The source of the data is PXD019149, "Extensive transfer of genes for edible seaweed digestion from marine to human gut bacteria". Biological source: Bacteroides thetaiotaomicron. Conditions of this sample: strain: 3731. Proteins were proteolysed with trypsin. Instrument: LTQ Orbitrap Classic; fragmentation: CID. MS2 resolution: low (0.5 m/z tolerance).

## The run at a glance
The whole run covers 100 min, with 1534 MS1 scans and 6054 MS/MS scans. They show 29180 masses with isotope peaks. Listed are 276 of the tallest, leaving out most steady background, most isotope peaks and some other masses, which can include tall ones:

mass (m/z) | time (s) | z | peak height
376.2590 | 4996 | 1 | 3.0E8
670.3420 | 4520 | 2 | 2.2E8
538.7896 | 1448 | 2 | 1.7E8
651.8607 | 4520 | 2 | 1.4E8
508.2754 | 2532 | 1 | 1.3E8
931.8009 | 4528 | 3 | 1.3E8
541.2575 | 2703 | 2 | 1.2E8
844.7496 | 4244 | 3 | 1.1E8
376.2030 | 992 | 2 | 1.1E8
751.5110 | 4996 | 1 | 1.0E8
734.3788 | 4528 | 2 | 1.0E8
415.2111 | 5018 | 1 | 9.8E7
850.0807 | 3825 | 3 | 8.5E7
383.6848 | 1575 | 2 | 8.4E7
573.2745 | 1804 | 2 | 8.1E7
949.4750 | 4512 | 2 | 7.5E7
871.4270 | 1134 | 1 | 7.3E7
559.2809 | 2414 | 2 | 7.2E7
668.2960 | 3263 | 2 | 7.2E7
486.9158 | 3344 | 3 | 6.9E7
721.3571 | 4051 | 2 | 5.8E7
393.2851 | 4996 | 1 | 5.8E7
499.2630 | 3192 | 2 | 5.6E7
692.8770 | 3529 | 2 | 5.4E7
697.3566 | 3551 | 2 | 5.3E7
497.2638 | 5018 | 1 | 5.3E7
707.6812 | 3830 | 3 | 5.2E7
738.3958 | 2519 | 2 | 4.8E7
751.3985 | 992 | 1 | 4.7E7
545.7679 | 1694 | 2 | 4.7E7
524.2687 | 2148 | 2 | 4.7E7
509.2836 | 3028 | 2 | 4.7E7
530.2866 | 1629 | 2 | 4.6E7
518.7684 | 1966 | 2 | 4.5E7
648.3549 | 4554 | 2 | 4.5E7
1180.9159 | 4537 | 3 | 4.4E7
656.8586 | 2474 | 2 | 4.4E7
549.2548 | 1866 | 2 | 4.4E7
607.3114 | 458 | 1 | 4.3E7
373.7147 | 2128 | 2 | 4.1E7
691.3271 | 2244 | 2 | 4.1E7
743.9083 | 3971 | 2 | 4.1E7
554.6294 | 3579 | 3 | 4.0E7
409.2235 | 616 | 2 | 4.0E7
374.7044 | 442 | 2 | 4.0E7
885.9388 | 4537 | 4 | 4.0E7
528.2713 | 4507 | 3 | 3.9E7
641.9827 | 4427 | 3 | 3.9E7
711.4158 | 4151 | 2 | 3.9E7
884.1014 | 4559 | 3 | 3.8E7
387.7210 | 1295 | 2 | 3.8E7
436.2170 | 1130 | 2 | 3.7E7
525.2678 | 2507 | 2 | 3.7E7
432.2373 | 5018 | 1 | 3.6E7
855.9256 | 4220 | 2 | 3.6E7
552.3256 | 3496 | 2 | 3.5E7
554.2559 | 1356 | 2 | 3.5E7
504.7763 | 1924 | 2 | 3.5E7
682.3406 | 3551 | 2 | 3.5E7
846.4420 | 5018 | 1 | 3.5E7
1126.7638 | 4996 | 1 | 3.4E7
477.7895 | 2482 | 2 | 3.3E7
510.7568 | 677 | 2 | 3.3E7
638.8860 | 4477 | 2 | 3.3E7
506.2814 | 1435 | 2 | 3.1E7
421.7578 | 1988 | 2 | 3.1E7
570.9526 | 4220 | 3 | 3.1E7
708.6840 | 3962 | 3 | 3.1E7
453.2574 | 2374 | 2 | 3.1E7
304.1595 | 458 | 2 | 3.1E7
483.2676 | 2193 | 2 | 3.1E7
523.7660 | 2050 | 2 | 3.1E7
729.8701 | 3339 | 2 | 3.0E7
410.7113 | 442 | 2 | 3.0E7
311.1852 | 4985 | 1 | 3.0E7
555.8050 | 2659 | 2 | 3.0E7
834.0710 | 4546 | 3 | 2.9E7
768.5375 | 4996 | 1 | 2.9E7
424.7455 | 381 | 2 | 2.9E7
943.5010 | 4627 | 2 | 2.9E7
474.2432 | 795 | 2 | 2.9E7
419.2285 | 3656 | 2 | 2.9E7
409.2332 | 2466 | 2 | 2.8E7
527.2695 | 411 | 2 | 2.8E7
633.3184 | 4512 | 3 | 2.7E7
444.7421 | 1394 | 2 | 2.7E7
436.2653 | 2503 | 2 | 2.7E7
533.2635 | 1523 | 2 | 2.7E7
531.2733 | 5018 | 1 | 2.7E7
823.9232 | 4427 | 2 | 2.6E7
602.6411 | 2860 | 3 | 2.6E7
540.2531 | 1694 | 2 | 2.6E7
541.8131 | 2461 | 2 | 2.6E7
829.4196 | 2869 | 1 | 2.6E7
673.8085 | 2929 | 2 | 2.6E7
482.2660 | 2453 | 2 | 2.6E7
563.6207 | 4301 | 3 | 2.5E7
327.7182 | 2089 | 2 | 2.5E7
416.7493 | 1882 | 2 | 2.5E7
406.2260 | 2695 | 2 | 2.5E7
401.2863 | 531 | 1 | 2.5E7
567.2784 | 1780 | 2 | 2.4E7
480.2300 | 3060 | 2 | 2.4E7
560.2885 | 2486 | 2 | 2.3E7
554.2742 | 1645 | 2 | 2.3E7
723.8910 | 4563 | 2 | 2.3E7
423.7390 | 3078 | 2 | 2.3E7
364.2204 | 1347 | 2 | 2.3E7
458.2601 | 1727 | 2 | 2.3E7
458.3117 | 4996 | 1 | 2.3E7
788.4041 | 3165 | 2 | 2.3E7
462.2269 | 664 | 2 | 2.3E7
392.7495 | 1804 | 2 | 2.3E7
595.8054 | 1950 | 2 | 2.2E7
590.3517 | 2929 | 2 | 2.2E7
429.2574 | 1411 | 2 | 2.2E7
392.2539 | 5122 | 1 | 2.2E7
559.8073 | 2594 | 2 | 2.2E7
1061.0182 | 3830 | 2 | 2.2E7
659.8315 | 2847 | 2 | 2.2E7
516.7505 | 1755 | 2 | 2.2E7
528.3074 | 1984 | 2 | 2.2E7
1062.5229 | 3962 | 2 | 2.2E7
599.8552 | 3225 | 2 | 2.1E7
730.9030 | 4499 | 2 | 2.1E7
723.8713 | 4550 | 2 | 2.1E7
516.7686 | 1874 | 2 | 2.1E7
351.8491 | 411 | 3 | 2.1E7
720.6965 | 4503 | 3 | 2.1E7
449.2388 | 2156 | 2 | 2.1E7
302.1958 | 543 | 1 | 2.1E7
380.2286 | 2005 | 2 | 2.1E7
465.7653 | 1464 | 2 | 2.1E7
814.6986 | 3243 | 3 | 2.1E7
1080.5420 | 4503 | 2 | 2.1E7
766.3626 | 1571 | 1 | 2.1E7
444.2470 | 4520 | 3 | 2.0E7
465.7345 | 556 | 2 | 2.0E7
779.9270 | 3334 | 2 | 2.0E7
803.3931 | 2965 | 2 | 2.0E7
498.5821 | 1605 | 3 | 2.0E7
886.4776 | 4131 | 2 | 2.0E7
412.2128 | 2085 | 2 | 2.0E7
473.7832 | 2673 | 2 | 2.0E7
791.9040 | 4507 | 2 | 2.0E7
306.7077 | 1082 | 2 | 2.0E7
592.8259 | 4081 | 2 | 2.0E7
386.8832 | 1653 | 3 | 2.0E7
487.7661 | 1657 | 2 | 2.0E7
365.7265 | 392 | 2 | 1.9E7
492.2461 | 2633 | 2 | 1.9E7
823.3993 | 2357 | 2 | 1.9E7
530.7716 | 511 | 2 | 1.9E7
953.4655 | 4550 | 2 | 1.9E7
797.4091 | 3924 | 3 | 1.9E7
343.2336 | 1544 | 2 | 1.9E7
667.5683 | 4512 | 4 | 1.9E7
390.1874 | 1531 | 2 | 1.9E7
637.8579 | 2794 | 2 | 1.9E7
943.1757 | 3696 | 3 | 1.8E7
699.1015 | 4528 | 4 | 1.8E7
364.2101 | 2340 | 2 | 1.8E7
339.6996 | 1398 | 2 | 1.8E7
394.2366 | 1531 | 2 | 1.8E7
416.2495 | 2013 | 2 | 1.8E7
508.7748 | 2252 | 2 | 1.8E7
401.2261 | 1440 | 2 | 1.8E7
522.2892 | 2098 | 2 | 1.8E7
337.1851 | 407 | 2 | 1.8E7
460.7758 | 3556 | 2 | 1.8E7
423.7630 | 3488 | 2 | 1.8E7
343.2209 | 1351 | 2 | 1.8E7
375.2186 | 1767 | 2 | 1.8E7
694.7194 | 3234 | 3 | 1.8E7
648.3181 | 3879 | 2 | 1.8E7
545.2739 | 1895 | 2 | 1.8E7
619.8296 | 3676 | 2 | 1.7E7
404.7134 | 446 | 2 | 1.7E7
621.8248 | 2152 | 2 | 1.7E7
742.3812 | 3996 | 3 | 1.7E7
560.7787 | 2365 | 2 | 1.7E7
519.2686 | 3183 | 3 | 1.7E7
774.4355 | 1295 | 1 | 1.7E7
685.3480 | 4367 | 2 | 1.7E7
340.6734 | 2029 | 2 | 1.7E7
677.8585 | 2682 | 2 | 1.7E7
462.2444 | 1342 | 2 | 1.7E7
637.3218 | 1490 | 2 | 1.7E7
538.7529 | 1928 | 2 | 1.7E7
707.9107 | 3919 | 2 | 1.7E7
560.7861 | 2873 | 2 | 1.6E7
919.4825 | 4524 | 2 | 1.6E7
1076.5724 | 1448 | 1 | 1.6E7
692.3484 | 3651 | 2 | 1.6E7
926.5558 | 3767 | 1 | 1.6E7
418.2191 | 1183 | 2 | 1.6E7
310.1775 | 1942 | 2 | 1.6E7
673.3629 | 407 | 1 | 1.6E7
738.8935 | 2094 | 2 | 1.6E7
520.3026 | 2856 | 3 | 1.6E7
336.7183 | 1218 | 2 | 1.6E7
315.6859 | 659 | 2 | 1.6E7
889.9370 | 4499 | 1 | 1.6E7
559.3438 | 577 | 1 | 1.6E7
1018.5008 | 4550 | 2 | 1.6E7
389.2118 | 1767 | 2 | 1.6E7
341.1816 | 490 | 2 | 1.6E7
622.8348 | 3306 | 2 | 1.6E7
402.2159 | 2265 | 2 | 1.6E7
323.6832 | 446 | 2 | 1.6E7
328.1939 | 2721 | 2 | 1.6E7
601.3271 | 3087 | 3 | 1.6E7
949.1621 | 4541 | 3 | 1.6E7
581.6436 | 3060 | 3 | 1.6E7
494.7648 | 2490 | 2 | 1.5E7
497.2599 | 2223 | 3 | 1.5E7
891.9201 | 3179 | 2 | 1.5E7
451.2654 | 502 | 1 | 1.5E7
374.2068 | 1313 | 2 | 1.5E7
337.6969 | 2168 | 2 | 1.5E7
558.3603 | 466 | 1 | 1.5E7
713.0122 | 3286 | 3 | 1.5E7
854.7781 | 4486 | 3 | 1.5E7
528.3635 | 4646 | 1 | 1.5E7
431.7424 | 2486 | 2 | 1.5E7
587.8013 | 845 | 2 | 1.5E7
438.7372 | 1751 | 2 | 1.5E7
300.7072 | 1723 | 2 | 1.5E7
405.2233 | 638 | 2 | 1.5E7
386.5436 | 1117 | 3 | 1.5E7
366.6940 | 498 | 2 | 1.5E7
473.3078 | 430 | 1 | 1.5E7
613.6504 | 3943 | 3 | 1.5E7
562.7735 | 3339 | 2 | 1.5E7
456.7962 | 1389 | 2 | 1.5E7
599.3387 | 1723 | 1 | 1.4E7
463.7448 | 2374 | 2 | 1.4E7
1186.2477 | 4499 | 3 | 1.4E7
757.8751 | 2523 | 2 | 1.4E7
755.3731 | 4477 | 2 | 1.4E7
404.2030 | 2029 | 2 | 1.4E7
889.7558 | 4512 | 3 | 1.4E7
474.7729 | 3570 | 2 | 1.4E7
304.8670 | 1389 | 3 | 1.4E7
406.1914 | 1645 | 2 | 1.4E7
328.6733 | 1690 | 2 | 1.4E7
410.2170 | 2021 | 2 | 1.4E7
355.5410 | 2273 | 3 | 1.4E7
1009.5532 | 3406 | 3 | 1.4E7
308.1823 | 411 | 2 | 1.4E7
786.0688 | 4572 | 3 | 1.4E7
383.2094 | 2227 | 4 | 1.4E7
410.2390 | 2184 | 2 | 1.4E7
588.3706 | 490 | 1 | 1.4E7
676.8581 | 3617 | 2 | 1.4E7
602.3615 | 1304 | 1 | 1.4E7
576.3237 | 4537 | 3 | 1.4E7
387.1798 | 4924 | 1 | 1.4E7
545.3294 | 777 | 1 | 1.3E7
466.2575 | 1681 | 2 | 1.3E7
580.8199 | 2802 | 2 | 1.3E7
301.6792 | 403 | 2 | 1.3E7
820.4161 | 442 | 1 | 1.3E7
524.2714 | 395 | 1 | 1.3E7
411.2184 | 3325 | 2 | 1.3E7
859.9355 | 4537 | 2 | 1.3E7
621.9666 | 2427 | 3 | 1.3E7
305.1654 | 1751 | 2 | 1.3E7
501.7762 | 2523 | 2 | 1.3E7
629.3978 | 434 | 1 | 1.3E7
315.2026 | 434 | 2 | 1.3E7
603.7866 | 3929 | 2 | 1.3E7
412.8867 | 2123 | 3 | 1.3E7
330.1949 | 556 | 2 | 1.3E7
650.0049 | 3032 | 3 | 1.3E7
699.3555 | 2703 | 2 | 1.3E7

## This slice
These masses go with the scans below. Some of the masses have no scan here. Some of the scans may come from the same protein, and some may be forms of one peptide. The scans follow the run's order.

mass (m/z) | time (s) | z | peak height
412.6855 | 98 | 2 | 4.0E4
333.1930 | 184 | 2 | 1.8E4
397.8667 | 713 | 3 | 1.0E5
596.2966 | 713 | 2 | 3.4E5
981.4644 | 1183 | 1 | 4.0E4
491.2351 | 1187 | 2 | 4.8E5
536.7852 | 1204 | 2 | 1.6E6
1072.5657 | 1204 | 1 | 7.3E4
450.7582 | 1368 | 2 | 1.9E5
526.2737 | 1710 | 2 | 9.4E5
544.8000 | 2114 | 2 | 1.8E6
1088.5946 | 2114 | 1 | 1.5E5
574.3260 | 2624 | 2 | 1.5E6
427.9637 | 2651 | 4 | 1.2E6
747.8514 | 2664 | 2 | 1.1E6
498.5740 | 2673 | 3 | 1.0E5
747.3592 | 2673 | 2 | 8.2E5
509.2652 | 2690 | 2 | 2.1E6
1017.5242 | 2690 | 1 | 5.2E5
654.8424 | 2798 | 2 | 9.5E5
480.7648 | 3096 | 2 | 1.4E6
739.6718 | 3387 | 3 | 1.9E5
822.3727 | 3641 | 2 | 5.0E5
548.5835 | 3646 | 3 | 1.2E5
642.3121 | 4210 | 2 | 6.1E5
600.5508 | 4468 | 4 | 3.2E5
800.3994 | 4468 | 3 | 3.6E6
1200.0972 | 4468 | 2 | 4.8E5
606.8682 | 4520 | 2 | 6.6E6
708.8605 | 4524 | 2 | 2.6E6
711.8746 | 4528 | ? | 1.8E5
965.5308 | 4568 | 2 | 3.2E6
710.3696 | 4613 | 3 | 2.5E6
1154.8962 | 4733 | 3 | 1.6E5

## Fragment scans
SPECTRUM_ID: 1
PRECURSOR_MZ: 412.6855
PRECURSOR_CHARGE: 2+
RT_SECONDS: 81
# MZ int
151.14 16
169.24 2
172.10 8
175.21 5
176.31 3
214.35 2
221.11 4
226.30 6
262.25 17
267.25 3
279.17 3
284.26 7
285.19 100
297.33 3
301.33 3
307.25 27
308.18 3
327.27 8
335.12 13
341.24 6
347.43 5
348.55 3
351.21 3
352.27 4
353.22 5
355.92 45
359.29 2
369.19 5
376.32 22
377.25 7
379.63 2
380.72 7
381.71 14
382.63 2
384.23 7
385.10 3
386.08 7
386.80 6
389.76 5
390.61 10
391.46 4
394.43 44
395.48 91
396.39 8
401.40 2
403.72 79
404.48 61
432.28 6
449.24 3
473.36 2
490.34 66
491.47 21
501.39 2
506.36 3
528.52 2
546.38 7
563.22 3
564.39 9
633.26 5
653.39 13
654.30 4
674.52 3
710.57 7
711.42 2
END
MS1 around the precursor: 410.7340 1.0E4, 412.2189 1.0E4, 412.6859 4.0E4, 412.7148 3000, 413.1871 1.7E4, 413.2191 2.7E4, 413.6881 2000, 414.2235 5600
Call: GGGYNNSR - 99%
Assigned peaks: 403.72 (parent-H2O++); 490.34 (y4+); 355.92 (y6++); 307.25 (a4+); 376.32 (y3+); 491.47 (y4+ isotope); 262.25 (y2+); 653.39 (y5+); 335.12 (b4+); 172.10 (b3+); 546.38 (b6-NH3+); 377.25 (y3+ isotope); 432.28 (b5-NH3+); 175.21 (y1+); 654.30 (y5+ isotope); 563.22 (b6+); 449.24 (b5+); 359.29 (y3-NH3+)

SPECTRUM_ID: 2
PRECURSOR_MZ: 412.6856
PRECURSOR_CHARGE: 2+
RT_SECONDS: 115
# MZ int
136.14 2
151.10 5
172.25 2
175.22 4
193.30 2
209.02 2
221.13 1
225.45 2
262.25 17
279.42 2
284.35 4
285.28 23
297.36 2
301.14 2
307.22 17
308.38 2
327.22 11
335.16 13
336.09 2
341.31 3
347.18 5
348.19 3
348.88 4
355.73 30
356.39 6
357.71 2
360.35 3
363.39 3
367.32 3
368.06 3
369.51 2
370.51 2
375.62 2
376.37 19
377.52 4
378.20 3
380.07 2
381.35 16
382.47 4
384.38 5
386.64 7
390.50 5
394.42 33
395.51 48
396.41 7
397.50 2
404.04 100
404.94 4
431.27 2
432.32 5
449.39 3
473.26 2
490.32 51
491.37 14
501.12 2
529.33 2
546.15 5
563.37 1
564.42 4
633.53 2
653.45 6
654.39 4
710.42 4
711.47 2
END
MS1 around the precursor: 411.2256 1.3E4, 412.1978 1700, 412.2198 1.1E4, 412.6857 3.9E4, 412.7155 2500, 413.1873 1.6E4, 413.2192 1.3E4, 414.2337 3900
The same precursor as scan 1. Shared peaks include that scan's b4+, b5+, y1+, y2+, y3+, y4+, y5+ and y6++.
Call: GGGYNNSR - 99%
Assigned peaks: 404.04 (parent-H2O++); 490.32 (y4+); 355.73 (y6++); 376.37 (y3+); 262.25 (y2+); 307.22 (a4+); 491.37 (y4+ isotope); 335.16 (b4+); 327.22 (y5++); 653.45 (y5+); 432.32 (b5-NH3+); 377.52 (y3+ isotope); 710.42 (y6+); 175.22 (y1+); 449.39 (b5+); 711.47 (y6+ isotope)

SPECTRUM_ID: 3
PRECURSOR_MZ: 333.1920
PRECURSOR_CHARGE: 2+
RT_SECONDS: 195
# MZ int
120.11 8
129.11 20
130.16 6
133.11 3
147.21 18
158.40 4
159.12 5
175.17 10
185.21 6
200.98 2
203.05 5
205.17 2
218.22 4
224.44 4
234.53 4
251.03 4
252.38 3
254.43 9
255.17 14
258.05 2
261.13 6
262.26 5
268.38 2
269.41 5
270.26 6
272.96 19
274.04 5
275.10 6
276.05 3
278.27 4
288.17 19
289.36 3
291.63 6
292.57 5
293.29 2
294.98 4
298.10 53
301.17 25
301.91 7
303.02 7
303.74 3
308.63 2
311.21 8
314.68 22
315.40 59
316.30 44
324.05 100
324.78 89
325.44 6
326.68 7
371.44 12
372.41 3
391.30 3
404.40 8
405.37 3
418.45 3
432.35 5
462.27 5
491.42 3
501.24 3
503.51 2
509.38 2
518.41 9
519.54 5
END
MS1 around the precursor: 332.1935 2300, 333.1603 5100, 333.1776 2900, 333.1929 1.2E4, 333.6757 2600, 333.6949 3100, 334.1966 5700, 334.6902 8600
Call: unidentified

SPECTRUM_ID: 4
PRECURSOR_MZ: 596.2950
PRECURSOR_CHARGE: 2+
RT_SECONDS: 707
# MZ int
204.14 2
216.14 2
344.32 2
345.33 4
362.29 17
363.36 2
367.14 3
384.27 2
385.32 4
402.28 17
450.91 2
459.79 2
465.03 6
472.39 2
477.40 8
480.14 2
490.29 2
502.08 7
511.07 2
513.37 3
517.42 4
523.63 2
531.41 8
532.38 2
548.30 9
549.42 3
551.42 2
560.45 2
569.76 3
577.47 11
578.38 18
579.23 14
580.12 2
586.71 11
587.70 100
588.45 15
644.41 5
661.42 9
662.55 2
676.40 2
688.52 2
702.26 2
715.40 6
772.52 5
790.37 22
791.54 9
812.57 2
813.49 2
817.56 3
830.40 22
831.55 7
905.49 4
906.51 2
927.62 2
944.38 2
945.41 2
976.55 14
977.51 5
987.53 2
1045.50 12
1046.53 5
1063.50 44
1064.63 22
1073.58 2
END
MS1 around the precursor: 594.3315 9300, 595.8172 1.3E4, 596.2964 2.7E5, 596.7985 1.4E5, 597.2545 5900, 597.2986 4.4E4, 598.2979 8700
Call: KSADELADNTK - 99%
Assigned peaks: 587.70 (parent-H2O++); 1063.50 (y10+); 790.37 (y7+); 830.40 (b8+); 1064.63 (y10+ isotope); 402.28 (b4+); 362.29 (y3+); 976.55 (y9+); 1045.50 (b10+); 548.30 (y5+); 661.42 (y6+); 791.54 (y7+ isotope); 477.40 (y4+); 831.55 (b8+ isotope); 715.40 (b7+); 977.51 (y9+ isotope); 772.52 (y7-H2O+); 905.49 (y8+); 345.33 (y3-NH3+); 385.32 (b4-NH3+); 549.42 (y5+ isotope); 513.37 (b5-H2O+); 662.55 (y6+ isotope); 944.38 (b9+); 812.57 (b8-H2O+); 216.14 (b2+); 384.27 (b4-H2O+); 363.36 (y3+ isotope); 906.51 (y8+ isotope)

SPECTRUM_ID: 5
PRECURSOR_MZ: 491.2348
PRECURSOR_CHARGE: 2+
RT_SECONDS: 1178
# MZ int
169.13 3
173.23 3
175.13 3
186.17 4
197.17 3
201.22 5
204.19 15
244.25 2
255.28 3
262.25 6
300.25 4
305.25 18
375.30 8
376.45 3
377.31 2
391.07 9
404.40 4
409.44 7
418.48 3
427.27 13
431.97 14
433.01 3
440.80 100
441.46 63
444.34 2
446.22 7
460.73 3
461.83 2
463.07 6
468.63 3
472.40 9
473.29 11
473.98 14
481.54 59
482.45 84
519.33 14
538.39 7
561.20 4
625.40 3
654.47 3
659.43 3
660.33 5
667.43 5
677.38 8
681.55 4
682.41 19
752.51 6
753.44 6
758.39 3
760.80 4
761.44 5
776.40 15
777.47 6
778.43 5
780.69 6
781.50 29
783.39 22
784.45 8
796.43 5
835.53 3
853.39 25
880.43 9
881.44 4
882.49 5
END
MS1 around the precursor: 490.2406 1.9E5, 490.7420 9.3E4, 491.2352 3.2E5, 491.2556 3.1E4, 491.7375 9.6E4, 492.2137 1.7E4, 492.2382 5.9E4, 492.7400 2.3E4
Call: GAGNYDVTGK - 99%
Assigned peaks: 482.45 (parent-H2O++); 853.39 (y8+); 682.41 (y6+); 305.25 (y3+); 204.19 (y2+); 519.33 (y5+); 427.27 (y8++); 677.38 (b7+); 446.22 (b5-NH3+); 660.33 (b7-NH3+); 761.44 (b8-NH3+); 796.43 (y7+); 404.40 (y4+); 561.20 (b6-NH3+); 300.25 (b4+); 659.43 (b7-H2O+)

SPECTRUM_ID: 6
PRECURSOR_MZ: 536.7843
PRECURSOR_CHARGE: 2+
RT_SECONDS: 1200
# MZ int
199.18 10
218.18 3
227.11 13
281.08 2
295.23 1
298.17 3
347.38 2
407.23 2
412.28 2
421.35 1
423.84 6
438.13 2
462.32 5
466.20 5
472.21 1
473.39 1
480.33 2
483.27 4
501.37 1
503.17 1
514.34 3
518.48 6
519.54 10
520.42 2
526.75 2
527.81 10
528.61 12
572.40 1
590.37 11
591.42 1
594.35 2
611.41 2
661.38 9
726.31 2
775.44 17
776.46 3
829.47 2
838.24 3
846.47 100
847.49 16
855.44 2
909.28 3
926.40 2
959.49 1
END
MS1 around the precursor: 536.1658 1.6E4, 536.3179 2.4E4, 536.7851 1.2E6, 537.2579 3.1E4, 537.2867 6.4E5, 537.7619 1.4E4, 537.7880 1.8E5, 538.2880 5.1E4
Call: LIANAQDEAK - 99%
Assigned peaks: 846.47 (y8+); 775.44 (y7+); 847.49 (y8+ isotope); 227.11 (b2+); 590.37 (y5+); 527.81 (parent-H2O++); 199.18 (a2+); 661.38 (y6+); 423.84 (y8++); 462.32 (y4+); 466.20 (b5-NH3+); 483.27 (b5+); 298.17 (b3+); 776.46 (y7+ isotope); 218.18 (y2+); 829.47 (y8-NH3+); 480.33 (y9++); 926.40 (b9+); 726.31 (b7+); 412.28 (b4+); 611.41 (b6+); 591.42 (y5+ isotope)

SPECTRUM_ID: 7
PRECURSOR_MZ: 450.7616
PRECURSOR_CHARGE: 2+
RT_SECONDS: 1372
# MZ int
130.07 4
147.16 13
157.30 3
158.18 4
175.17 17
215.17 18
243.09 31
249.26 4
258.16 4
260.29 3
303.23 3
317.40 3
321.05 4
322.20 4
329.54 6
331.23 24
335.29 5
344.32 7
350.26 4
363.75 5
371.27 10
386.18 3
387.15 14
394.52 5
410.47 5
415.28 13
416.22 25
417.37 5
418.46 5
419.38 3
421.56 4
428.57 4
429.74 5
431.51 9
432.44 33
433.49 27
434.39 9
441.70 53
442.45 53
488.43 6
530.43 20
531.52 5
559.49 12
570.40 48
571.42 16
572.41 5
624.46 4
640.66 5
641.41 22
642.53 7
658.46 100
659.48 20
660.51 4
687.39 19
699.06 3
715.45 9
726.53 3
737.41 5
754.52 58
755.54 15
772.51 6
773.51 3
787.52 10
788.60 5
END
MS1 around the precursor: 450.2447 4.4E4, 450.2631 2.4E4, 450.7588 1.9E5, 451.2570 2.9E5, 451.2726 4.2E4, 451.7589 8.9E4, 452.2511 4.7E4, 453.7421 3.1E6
Call: IEQVNGIK - 99%
Assigned peaks: 658.46 (y6+); 754.52 (b7+); 441.70 (parent-H2O++); 243.09 (b2+); 641.41 (b6+); 530.43 (y5+); 659.48 (y6+ isotope); 215.17 (a2+); 755.54 (b7+ isotope); 147.16 (y1+); 787.52 (y7+); 371.27 (b3+); 642.53 (b6+ isotope); 788.60 (y7+ isotope); 737.41 (b7-NH3+); 531.52 (y5+ isotope); 624.46 (b6-NH3+); 726.53 (a7+); 260.29 (y2+); 317.40 (y3+)

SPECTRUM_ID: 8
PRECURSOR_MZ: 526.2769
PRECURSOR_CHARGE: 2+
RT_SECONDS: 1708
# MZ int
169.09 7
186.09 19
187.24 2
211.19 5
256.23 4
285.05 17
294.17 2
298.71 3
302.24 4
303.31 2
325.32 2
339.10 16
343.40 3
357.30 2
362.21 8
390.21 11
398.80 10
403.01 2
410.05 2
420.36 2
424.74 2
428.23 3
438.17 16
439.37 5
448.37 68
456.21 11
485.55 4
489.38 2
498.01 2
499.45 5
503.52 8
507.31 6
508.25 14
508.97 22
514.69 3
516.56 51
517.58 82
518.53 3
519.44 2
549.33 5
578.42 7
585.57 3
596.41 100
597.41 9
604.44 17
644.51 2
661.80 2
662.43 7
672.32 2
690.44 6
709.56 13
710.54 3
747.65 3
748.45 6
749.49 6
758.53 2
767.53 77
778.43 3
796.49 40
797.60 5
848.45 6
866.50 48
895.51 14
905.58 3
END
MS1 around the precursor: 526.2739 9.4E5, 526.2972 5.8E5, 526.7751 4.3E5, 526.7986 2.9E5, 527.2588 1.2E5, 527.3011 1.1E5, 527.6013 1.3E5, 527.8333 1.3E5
Call: GQVYTLNEK - 90%
Assigned peaks: 517.58 (parent-H2O++); 767.53 (y6+); 448.37 (b4+); 866.50 (y7+); 186.09 (b2+); 604.44 (y5+); 285.05 (b3+); 390.21 (y3+); 503.52 (y4+); 169.09 (b2-NH3+); 662.43 (b6+); 848.45 (y7-H2O+); 549.33 (b5+); 905.58 (b8+); 644.51 (b6-H2O+); 758.53 (b7-H2O+)

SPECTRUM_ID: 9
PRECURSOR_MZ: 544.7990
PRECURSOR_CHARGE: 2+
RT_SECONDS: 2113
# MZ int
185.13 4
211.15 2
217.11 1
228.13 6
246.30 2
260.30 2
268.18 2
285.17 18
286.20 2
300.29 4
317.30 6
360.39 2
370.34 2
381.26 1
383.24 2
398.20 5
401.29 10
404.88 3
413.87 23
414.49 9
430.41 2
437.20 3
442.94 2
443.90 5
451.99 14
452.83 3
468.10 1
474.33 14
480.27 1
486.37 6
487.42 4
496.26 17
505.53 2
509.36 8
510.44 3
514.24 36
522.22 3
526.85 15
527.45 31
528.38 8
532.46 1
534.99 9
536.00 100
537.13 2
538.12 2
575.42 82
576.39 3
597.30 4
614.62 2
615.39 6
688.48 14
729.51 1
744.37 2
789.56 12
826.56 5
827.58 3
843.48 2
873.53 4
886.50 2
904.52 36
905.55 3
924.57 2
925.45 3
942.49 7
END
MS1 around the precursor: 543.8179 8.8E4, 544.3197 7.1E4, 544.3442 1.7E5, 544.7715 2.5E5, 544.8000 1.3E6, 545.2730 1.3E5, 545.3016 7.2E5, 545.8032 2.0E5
Call: ALDTITNNVK - 99%
Assigned peaks: 536.00 (parent-H2O++); 575.42 (y5+); 514.24 (b5+); 904.52 (y8+); 496.26 (b5-H2O+); 474.33 (y4+); 688.48 (y6+); 789.56 (y7+); 401.29 (b4+); 509.36 (y9++); 942.49 (b9+); 615.39 (b6+); 486.37 (a5+); 826.56 (b8-NH3+); 597.30 (b6-H2O+); 300.29 (b3+); 185.13 (b2+); 576.39 (y5+ isotope); 925.45 (b9-NH3+); 905.55 (y8+ isotope); 827.58 (b8-NH3+ isotope); 843.48 (b8+); 924.57 (b9-H2O+)

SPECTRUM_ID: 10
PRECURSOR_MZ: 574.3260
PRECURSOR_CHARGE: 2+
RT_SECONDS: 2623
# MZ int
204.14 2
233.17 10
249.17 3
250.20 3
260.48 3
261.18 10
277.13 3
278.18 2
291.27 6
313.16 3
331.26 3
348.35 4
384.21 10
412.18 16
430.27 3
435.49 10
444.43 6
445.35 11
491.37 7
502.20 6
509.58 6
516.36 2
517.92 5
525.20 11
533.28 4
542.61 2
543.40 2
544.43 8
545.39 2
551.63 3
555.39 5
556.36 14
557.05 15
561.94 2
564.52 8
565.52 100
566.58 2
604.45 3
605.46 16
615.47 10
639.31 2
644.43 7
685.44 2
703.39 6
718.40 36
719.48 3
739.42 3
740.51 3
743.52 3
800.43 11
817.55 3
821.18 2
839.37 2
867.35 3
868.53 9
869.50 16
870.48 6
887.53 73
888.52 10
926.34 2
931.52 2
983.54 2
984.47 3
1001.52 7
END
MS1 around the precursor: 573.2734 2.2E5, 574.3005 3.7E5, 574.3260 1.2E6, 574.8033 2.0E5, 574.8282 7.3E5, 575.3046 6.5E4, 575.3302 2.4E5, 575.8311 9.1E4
Call: LFSGQAVNALK - 99%
Assigned peaks: 565.52 (parent-H2O++); 887.53 (y9+); 869.50 (y9-H2O+); 445.35 (y4+); 800.43 (y8+ or b8-NH3+); 233.17 (a2+); 888.52 (b9+); 615.47 (y6+); 261.18 (b2+); 435.49 (y9-H2O++); 544.43 (y5+); 1001.52 (b10+); 444.43 (y9++); 703.39 (b7+); 517.92 (y10++); 533.28 (b5+); 348.35 (b3+); 743.52 (y7+); 817.55 (b8+); 604.45 (b6+); 984.47 (b10-NH3+); 331.26 (y3+); 545.39 (y5+ isotope); 983.54 (b10-H2O+); 685.44 (b7-H2O+); 516.36 (b5-NH3+)

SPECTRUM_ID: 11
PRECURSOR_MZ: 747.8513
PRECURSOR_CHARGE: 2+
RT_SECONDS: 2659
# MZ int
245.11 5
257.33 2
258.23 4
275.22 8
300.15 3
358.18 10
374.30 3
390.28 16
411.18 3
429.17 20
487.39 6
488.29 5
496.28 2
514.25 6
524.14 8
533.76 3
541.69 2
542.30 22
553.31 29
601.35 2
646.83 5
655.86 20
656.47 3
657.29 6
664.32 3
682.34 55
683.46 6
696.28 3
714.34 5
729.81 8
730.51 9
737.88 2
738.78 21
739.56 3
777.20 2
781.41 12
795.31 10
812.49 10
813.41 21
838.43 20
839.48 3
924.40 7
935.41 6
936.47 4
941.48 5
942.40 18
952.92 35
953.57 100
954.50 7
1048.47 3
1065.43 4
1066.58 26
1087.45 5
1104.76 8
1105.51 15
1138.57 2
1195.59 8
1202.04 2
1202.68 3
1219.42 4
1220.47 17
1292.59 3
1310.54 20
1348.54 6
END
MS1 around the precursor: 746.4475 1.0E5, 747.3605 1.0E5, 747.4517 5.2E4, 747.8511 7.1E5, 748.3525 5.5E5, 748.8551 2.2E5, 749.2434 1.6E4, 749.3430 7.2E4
Call: AIDELN(deam)GVEYDQK - 99%
Assigned peaks: 953.57 (y8+); 682.34 (y5+); 553.31 (y4+); 1066.58 (y9+); 542.30 (b5+); 738.78 (parent-H2O++); 813.41 (b8+); 429.17 (b4+); 655.86 (y11++); 838.43 (y7+); 1310.54 (y11+); 942.40 (b9+); 1220.47 (b11+); 390.28 (y3+); 1105.51 (b10+); 781.41 (y6+); 275.22 (y2+); 1195.59 (y10+); 924.40 (b9-H2O+); 954.50 (y8+ isotope); 935.41 (y8-H2O+); 514.25 (a5+); 683.46 (y5+ isotope); 1348.54 (b12+); 657.29 (b6+); 714.34 (b7+); 1087.45 (b10-H2O+); 258.23 (y2-NH3+); 300.15 (b3+); 411.18 (b4-H2O+); 839.48 (y7+ isotope); 696.28 (b7-H2O+); 664.32 (y5-H2O+); 533.76 (y9++); 1202.68 (b11-H2O+); 1048.47 (y9-H2O+); 1292.59 (y11-H2O+)

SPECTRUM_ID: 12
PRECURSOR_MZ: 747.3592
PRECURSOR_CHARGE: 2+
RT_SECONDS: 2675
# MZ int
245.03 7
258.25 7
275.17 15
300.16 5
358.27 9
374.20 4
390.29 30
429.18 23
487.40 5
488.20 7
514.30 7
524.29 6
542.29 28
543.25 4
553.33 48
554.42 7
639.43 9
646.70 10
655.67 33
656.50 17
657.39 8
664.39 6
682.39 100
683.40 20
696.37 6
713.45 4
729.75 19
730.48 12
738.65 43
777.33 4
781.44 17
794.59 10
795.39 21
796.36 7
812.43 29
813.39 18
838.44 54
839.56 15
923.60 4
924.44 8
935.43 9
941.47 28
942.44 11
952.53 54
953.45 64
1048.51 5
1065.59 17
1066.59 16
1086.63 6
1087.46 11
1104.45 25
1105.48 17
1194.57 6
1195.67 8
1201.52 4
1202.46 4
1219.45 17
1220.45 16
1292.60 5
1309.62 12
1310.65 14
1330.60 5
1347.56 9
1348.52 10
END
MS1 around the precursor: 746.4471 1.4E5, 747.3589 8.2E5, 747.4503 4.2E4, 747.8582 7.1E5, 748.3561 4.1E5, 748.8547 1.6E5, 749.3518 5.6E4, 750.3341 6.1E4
Relative to scan 11, this peptide measures about 0.98 Da lighter. Recurring here: scan 11's b5+, y2+, y3+, y4+, y5+, y6+, y7+ and y11++.
Call: AIDELNGVEYDQK - 99%
Assigned peaks: 682.39 (y5+); 952.53 (y8+); 838.44 (y7+); 553.33 (y4+); 738.65 (parent-H2O++); 655.67 (y11++); 390.29 (y3+); 812.43 (b8+); 941.47 (b9+); 542.29 (b5+); 1104.45 (b10+); 429.18 (b4+); 795.39 (b8-NH3+); 683.40 (y5+ isotope); 813.39 (b8+ isotope); 1065.59 (y9+); 781.44 (y6+); 1219.45 (b11+); 1105.48 (b10+ isotope); 1220.45 (b11+ isotope); 839.56 (y7+ isotope); 275.17 (y2+); 1309.62 (y11+); 1087.46 (b10-NH3+); 942.44 (b9+ isotope); 1347.56 (b12+); 639.43 (b6-NH3+); 935.43 (y8-NH3+); 924.44 (b9-NH3+); 514.30 (a5+); 554.42 (y4+ isotope); 258.25 (y2-NH3+); 796.36 (b8-NH3+ isotope); 1086.63 (b10-H2O+); 1194.57 (y10+); 696.37 (b7-NH3+); 524.29 (b5-H2O+); 664.39 (y5-H2O+); 1048.51 (y9-NH3+); 300.16 (b3+); 1330.60 (b12-NH3+); 1292.60 (y11-NH3+); 1202.46 (b11-NH3+); 713.45 (b7+); 923.60 (b9-H2O+); 543.25 (b5+ isotope); 1201.52 (b11-H2O+)

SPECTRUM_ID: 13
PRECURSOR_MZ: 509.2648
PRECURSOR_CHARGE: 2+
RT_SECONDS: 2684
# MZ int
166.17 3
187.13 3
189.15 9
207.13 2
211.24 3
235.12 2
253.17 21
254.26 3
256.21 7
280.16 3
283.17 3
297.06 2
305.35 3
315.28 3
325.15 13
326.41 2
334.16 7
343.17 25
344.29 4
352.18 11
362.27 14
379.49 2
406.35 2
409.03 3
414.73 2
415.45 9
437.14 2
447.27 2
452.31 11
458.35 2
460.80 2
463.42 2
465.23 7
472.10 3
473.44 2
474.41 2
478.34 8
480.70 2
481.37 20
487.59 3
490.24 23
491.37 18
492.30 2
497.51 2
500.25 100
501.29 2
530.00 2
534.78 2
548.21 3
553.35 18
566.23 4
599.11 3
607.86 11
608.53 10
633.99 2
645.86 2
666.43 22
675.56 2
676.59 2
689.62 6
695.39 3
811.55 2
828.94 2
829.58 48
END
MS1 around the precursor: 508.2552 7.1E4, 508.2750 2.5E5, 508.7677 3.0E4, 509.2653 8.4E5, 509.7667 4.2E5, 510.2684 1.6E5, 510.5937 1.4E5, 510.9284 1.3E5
Call: STYLTFTGK - 99%
Assigned peaks: 500.25 (parent-H2O++); 829.58 (y7+); 666.43 (y6+); 553.35 (y5+); 452.31 (y4+); 352.18 (b3+); 189.15 (b2+); 415.45 (y7++); 465.23 (b4+); 334.16 (b3-H2O+); 566.23 (b5+); 187.13 (y2-NH3+); 695.39 (b6-H2O+); 305.35 (y3+); 811.55 (y7-H2O+); 447.27 (b4-H2O+)

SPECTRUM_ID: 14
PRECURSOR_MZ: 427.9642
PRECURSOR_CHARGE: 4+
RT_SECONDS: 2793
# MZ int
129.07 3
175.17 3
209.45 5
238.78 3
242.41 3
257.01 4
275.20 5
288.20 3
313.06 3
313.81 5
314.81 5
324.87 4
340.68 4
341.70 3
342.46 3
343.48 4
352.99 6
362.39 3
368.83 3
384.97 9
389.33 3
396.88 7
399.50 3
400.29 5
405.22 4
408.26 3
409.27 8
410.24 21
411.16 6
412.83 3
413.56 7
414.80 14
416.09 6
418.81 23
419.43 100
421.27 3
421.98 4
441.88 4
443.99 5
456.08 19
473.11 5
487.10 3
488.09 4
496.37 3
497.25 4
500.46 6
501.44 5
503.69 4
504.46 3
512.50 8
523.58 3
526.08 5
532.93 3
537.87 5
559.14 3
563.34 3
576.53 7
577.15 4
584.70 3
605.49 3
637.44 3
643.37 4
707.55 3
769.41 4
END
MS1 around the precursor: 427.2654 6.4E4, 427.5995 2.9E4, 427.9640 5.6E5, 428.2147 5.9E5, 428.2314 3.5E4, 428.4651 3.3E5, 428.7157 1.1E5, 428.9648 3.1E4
Call: unknown

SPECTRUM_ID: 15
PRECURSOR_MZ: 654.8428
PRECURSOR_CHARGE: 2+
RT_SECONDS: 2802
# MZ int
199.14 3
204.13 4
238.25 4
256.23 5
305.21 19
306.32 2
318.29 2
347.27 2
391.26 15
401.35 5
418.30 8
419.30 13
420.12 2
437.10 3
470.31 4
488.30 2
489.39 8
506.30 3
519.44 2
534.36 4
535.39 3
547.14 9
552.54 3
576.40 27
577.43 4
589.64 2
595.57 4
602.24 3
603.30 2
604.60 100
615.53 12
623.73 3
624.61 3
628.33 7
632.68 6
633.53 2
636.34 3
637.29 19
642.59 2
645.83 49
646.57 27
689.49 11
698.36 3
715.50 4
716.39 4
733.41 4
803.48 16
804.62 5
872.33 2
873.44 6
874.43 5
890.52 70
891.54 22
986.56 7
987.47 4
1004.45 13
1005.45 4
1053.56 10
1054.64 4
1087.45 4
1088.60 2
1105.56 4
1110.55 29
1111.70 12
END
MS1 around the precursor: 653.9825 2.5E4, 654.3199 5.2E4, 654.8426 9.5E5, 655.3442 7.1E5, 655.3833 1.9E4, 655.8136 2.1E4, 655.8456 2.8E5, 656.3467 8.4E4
Call: TPGYSNLSAITGK - 99%
Assigned peaks: 604.60 (y12++); 890.52 (y9+); 645.83 (parent-H2O++); 1110.55 (y11+); 576.40 (y6+); 305.21 (y3+); 803.48 (y8+); 391.26 (a4+); 1004.45 (b10+); 419.30 (b4+); 1111.70 (y11+ isotope); 689.49 (y7+); 1053.56 (y10+); 418.30 (y4+); 489.39 (y5+); 986.56 (b10-H2O+); 804.62 (y8+ isotope); 256.23 (b3+); 1054.64 (y10+ isotope); 716.39 (b7-NH3+); 577.43 (y6+ isotope); 204.13 (y2+); 238.25 (b3-H2O+); 1105.56 (b11+); 733.41 (b7+); 1005.45 (b10+ isotope); 199.14 (b2+); 602.24 (b6-H2O+); 506.30 (b5+); 488.30 (b5-H2O+); 420.12 (b4+ isotope)

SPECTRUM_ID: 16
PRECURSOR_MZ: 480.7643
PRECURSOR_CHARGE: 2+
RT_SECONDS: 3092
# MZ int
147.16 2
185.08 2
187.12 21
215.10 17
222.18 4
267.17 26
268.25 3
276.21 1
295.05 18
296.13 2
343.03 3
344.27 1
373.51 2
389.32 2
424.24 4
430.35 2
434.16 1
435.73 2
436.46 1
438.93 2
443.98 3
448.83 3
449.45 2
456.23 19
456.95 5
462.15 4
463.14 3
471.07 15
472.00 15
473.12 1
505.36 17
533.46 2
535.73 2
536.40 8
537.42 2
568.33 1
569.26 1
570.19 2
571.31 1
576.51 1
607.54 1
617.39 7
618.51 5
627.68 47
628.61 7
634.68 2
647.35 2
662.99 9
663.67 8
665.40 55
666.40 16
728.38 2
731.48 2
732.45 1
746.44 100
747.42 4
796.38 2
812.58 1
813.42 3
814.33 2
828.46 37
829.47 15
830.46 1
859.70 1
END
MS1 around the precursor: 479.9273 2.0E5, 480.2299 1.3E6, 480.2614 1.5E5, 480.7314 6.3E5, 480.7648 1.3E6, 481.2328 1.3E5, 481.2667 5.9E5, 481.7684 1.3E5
Call: TLEEDLLK - 80%
Assigned peaks: 746.44 (y6+); 187.12 (a2+); 215.10 (b2+); 472.00 (parent-H2O++); 617.39 (y5+); 747.42 (y6+ isotope); 570.19 (b5-H2O+)

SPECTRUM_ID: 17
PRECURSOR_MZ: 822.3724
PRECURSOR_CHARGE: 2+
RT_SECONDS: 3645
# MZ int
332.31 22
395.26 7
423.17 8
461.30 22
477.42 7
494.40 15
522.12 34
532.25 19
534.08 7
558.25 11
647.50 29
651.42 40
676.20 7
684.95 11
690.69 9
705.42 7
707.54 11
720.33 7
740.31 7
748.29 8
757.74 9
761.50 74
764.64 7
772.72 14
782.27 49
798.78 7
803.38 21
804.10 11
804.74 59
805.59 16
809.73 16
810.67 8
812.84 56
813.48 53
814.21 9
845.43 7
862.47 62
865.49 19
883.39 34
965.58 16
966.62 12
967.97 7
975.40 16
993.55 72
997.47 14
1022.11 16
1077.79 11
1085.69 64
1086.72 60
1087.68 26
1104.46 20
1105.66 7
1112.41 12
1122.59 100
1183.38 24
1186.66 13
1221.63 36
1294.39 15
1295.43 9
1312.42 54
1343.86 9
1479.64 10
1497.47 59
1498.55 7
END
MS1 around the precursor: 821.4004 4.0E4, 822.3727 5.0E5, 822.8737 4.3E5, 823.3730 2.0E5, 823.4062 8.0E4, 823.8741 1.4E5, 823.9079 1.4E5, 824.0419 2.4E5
Call: GFAFVEMTNDAEGQK - 99%
Assigned peaks: 1122.59 (y10+); 761.50 (y7+); 993.55 (y9+); 862.47 (y8+); 1497.47 (b14+); 1312.42 (b12+); 813.48 (parent-H2O++); 782.27 (b7+); 651.42 (b6+); 1221.63 (y11+); 883.39 (b8+); 522.12 (b5+); 647.50 (y6+); 1183.38 (b11+); 332.31 (y3+); 461.30 (y4+); 1104.46 (y10-H2O+); 865.49 (b8-H2O+); 532.25 (y5+); 975.40 (y9-H2O+); 494.40 (a5+); 997.47 (b9+); 1112.41 (b10+); 684.95 (y12++); 1479.64 (b14-H2O+); 423.17 (b4+); 845.43 (y8-NH3+); 764.64 (b7-H2O+); 720.33 (y13++); 1498.55 (b14+ isotope); 395.26 (a4+)

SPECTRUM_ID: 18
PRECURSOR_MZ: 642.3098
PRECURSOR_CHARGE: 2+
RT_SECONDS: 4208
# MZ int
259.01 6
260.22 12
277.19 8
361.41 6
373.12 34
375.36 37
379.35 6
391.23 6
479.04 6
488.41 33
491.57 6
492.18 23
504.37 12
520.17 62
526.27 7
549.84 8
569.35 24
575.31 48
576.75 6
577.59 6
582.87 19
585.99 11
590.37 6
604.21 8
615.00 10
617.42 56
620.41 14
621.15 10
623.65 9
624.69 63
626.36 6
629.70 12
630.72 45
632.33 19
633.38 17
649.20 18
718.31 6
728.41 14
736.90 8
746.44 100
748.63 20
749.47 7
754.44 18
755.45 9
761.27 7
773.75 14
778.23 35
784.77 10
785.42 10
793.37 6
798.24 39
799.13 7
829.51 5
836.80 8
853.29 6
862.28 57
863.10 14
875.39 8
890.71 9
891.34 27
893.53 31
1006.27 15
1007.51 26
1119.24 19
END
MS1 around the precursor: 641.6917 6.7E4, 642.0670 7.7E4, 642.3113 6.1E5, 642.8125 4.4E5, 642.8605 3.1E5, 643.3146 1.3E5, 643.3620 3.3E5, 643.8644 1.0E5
Call: EFNFEELDLK - 99%
Assigned peaks: 746.44 (y6+); 617.42 (y5+); 375.36 (y3+); 373.12 (b3-H2O+); 488.41 (y4+); 893.53 (y7+); 1007.51 (y8+ or b8-NH3+); 728.41 (y6-H2O+); 260.22 (y2+); 504.37 (y8++); 277.19 (b2+); 391.23 (b3+)

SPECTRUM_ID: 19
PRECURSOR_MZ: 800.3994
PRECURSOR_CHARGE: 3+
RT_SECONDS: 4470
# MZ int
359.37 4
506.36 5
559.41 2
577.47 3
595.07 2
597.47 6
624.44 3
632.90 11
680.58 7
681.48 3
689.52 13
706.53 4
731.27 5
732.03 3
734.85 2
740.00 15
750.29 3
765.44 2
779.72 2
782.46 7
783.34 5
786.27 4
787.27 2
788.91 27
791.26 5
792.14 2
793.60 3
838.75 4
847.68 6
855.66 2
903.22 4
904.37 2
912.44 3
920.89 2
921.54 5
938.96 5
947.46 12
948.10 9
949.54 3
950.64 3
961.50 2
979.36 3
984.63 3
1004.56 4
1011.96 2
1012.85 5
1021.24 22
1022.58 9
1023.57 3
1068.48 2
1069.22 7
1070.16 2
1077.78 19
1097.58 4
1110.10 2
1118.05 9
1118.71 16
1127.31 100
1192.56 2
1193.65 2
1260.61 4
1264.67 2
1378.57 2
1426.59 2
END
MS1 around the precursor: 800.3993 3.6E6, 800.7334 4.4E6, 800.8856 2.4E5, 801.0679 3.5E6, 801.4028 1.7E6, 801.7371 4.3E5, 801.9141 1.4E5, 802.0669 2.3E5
Call: NQNEHLNVEDALTQSEAFLVK - 99%
Assigned peaks: 1127.31 (b20++); 1021.24 (b18++); 1077.78 (b19++); 740.00 (b13++); 689.52 (b12++); 947.46 (b17++); 632.90 (b11++); 1118.05 (b20-H2O++); 1022.58 (y9+); 597.47 (b10++); 847.68 (b15++); 506.36 (y4+); 921.54 (y8+); 1004.56 (y9-H2O+); 706.53 (y6+); 359.37 (y3+); 793.60 (y7+); 577.47 (y5+); 949.54 (b8+); 1023.57 (y9+ isotope); 1193.65 (b10+); 1264.67 (b11+)

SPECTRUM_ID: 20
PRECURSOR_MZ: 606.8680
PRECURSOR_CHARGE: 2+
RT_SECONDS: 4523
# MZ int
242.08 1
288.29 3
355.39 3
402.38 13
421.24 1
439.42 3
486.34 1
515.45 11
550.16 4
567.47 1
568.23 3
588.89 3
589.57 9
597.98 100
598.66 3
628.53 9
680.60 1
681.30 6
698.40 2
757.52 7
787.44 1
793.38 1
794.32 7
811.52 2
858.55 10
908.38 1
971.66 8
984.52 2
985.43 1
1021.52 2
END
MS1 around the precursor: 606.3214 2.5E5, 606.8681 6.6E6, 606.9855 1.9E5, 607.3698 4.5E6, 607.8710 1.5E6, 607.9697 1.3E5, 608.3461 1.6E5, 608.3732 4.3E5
Call: QLLTELLNLR - 99%
Assigned peaks: 597.98 (parent-H2O++); 402.38 (y3+); 515.45 (y4+); 858.55 (y7+); 628.53 (y5+); 971.66 (y8+); 757.52 (y6+); 681.30 (b6-NH3+); 288.29 (y2+); 568.23 (b5-NH3+); 355.39 (b3+); 439.42 (b4-NH3+); 811.52 (b7+)

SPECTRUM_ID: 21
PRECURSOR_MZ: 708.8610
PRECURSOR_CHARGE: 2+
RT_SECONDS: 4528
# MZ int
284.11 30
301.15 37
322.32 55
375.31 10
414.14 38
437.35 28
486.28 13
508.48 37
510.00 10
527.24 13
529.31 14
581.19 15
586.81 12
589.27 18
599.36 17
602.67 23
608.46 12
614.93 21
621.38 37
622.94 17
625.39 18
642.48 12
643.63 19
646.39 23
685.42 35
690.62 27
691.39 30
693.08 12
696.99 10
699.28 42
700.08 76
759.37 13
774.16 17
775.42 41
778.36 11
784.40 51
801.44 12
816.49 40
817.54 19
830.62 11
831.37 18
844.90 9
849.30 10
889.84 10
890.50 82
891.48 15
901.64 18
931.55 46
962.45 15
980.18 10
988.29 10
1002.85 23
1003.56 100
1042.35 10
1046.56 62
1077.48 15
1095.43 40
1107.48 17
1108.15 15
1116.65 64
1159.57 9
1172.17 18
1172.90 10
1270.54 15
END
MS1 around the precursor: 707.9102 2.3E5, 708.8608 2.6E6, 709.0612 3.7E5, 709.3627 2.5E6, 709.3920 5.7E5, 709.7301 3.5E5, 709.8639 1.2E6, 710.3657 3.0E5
Call: IGSIDFYLADFR - 99%
Assigned peaks: 700.08 (parent-H2O++); 1046.56 (y8+); 322.32 (y2+); 784.40 (y6+); 931.55 (y7+); 1095.43 (b10+); 621.38 (y5+); 508.48 (y4+); 437.35 (y3+); 1077.48 (b10-H2O+); 962.45 (b9-H2O+); 486.28 (b5+); 778.36 (b7-H2O+); 1159.57 (y9+)

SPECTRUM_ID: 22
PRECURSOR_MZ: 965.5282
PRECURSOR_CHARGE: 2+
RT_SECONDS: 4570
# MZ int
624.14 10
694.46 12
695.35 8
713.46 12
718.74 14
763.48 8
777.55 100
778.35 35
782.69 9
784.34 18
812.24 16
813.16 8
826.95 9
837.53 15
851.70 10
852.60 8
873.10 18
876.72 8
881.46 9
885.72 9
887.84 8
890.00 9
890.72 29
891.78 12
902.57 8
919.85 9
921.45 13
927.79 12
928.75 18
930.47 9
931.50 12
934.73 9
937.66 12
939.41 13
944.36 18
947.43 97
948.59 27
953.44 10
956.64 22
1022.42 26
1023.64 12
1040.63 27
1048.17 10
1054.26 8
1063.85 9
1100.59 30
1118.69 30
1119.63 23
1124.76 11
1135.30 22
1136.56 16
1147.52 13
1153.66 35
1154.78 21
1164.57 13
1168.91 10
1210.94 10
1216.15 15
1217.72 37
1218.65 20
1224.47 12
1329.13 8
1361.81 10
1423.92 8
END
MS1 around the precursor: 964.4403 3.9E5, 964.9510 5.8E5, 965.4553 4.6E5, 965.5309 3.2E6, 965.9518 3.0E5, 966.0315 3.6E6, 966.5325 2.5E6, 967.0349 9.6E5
Call: EQINDIVDLIPVSYIAK - 90%
Assigned peaks: 777.55 (y7+); 1217.72 (y11+); 778.35 (y7+ isotope); 1153.66 (b10+); 1118.69 (y10+); 890.72 (y8+); 1040.63 (b9+); 1119.63 (y10+ isotope); 956.64 (parent-H2O++); 1154.78 (b10+ isotope); 1218.65 (y11+ isotope); 1136.56 (b10-NH3+); 891.78 (y8+ isotope); 713.46 (b6+)

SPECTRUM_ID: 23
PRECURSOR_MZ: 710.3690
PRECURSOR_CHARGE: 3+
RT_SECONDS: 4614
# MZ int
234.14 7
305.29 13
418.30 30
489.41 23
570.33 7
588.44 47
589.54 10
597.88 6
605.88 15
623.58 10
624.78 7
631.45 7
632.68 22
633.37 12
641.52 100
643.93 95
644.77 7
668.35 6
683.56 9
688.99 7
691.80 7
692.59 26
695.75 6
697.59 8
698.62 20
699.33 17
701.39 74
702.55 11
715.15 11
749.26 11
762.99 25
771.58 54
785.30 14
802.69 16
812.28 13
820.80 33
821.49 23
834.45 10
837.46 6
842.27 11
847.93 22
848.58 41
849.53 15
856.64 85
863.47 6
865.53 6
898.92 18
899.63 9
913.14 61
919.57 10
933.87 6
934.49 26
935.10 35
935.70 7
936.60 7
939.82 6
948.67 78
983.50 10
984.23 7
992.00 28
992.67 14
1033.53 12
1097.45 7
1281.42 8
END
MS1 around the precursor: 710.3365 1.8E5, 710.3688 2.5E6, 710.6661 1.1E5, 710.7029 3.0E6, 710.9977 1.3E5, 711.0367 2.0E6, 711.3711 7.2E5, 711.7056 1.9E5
Call: DFAQDKDYLNAFIVALASK - 99%
Assigned peaks: 641.52 (b11++); 856.64 (b15++); 948.67 (b17++); 701.39 (y7+); 913.14 (b16++); 771.58 (b13++); 588.44 (y6+); 848.58 (y8+); 820.80 (b14++); 418.30 (y4+); 992.00 (b18++); 934.49 (y17++); 489.41 (y5+); 898.92 (y16++); 849.53 (y8+ isotope); 605.88 (b10++); 305.29 (y3+); 1033.53 (y10+); 715.15 (b12++); 702.55 (y7+ isotope); 834.45 (y15++); 589.54 (y6+ isotope); 919.57 (y9+); 983.50 (b8+); 683.56 (y7-H2O+); 234.14 (y2+); 570.33 (y6-H2O+)

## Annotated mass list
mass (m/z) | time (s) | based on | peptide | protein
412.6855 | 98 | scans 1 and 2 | GGGYNNSR | RNA-binding protein (A0A0N7I9P9)
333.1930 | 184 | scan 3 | not assigned | -
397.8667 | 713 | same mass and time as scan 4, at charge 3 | KSADELADNTK | ATP synthase subunit E (A0A0P0ETL4)
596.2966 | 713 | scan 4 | KSADELADNTK | ATP synthase subunit E (A0A0P0ETL4)
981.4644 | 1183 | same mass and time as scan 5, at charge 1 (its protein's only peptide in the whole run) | GAGNYDVTGK | SusD family (A0A174VTL7) (rests on one peptide)
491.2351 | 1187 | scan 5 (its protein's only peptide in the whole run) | GAGNYDVTGK | SusD family (A0A174VTL7) (rests on one peptide)
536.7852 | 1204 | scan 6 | LIANAQDEAK | ATP synthase subunit E (A0A0P0ETL4)
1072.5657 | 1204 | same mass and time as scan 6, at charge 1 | LIANAQDEAK | ATP synthase subunit E (A0A0P0ETL4)
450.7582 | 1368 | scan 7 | IEQVNGIK | ATP synthase subunit E (A0A0P0ETL4)
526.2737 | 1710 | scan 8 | GQVYTLNEK | DUF5053 domain-containing protein (A0A139JUN9)
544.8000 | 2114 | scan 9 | ALDTITNNVK | DUF5053 domain-containing protein (A0A139JUN9)
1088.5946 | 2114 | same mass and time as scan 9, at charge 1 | ALDTITNNVK | DUF5053 domain-containing protein (A0A139JUN9)
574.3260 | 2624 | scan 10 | LFSGQAVNALK | ATP synthase subunit E (A0A0P0ETL4)
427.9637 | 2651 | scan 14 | not assigned | -
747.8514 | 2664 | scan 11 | AIDELN(deam)GVEYDQK | RNA-binding protein (A0A0N7I9P9)
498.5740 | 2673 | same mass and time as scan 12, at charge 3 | AIDELNGVEYDQK | RNA-binding protein (A0A0N7I9P9)
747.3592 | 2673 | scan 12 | AIDELNGVEYDQK | RNA-binding protein (A0A0N7I9P9)
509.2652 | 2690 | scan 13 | STYLTFTGK | Uncharacterized protein (A0A6A2JLD3)
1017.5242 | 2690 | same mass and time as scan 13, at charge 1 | STYLTFTGK | Uncharacterized protein (A0A6A2JLD3)
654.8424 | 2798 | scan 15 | TPGYSNLSAITGK | DUF4465 domain-containing protein (A0A6I0S6U1)
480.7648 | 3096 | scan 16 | TLEEDLLK (uncertain) | DUF5053 domain-containing protein (A0A139JUN9), if the peptide is right
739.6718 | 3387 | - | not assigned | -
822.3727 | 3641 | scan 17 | GFAFVEMTNDAEGQK | RNA-binding protein (A0A0N7I9P9)
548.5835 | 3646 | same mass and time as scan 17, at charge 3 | GFAFVEMTNDAEGQK | RNA-binding protein (A0A0N7I9P9)
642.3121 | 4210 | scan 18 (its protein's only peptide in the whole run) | EFNFEELDLK | rfbC (rests on one peptide)
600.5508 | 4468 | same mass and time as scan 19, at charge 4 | NQNEHLNVEDALTQSEAFLVK | Uncharacterized protein (A0A679H727)
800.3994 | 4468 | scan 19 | NQNEHLNVEDALTQSEAFLVK | Uncharacterized protein (A0A679H727)
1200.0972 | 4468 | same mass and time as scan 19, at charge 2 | NQNEHLNVEDALTQSEAFLVK | Uncharacterized protein (A0A679H727)
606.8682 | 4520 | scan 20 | QLLTELLNLR | Uncharacterized protein (A0A6A2JLD3)
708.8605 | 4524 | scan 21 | IGSIDFYLADFR | DUF4465 domain-containing protein (A0A6I0S6U1)
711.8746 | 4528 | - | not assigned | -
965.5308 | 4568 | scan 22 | EQINDIVDLIPVSYIAK | DUF5053 domain-containing protein (A0A139JUN9)
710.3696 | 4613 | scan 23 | DFAQDKDYLNAFIVALASK | ATP synthase subunit E (A0A0P0ETL4)
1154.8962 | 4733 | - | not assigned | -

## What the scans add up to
- Scans 1, 2, 11, 12 and 17: 3 peptides of RNA-binding protein (BatF92_32320, A0A0N7I9P9). These scans cover residues 43-70 and 91-98 of its 100 residues.
- Scans 4, 6, 7, 10 and 23: 5 peptides of ATP synthase subunit E (BatF92_26370, A0A0P0ETL4). These scans cover residues 27-36, 55-65, 70-80, 98-116 and 151-158 of its 196 residues.
- Scans 8, 9 and 22: 3 peptides of DUF5053 domain-containing protein (GAN75_03015, A0A139JUN9). These scans cover residues 46-55, 65-81 and 102-110 of its 132 residues. Scan 16 may belong here too.
- Scans 13 and 20: 2 peptides of Uncharacterized protein (GAN91_24070, A0A6A2JLD3). These scans cover residues 40-49 and 57-65 of its 141 residues.
- Scans 15 and 21: 2 peptides of DUF4465 domain-containing protein (GAN59_16845, A0A6I0S6U1). These scans cover residues 94-106 and 190-201 of its 256 residues.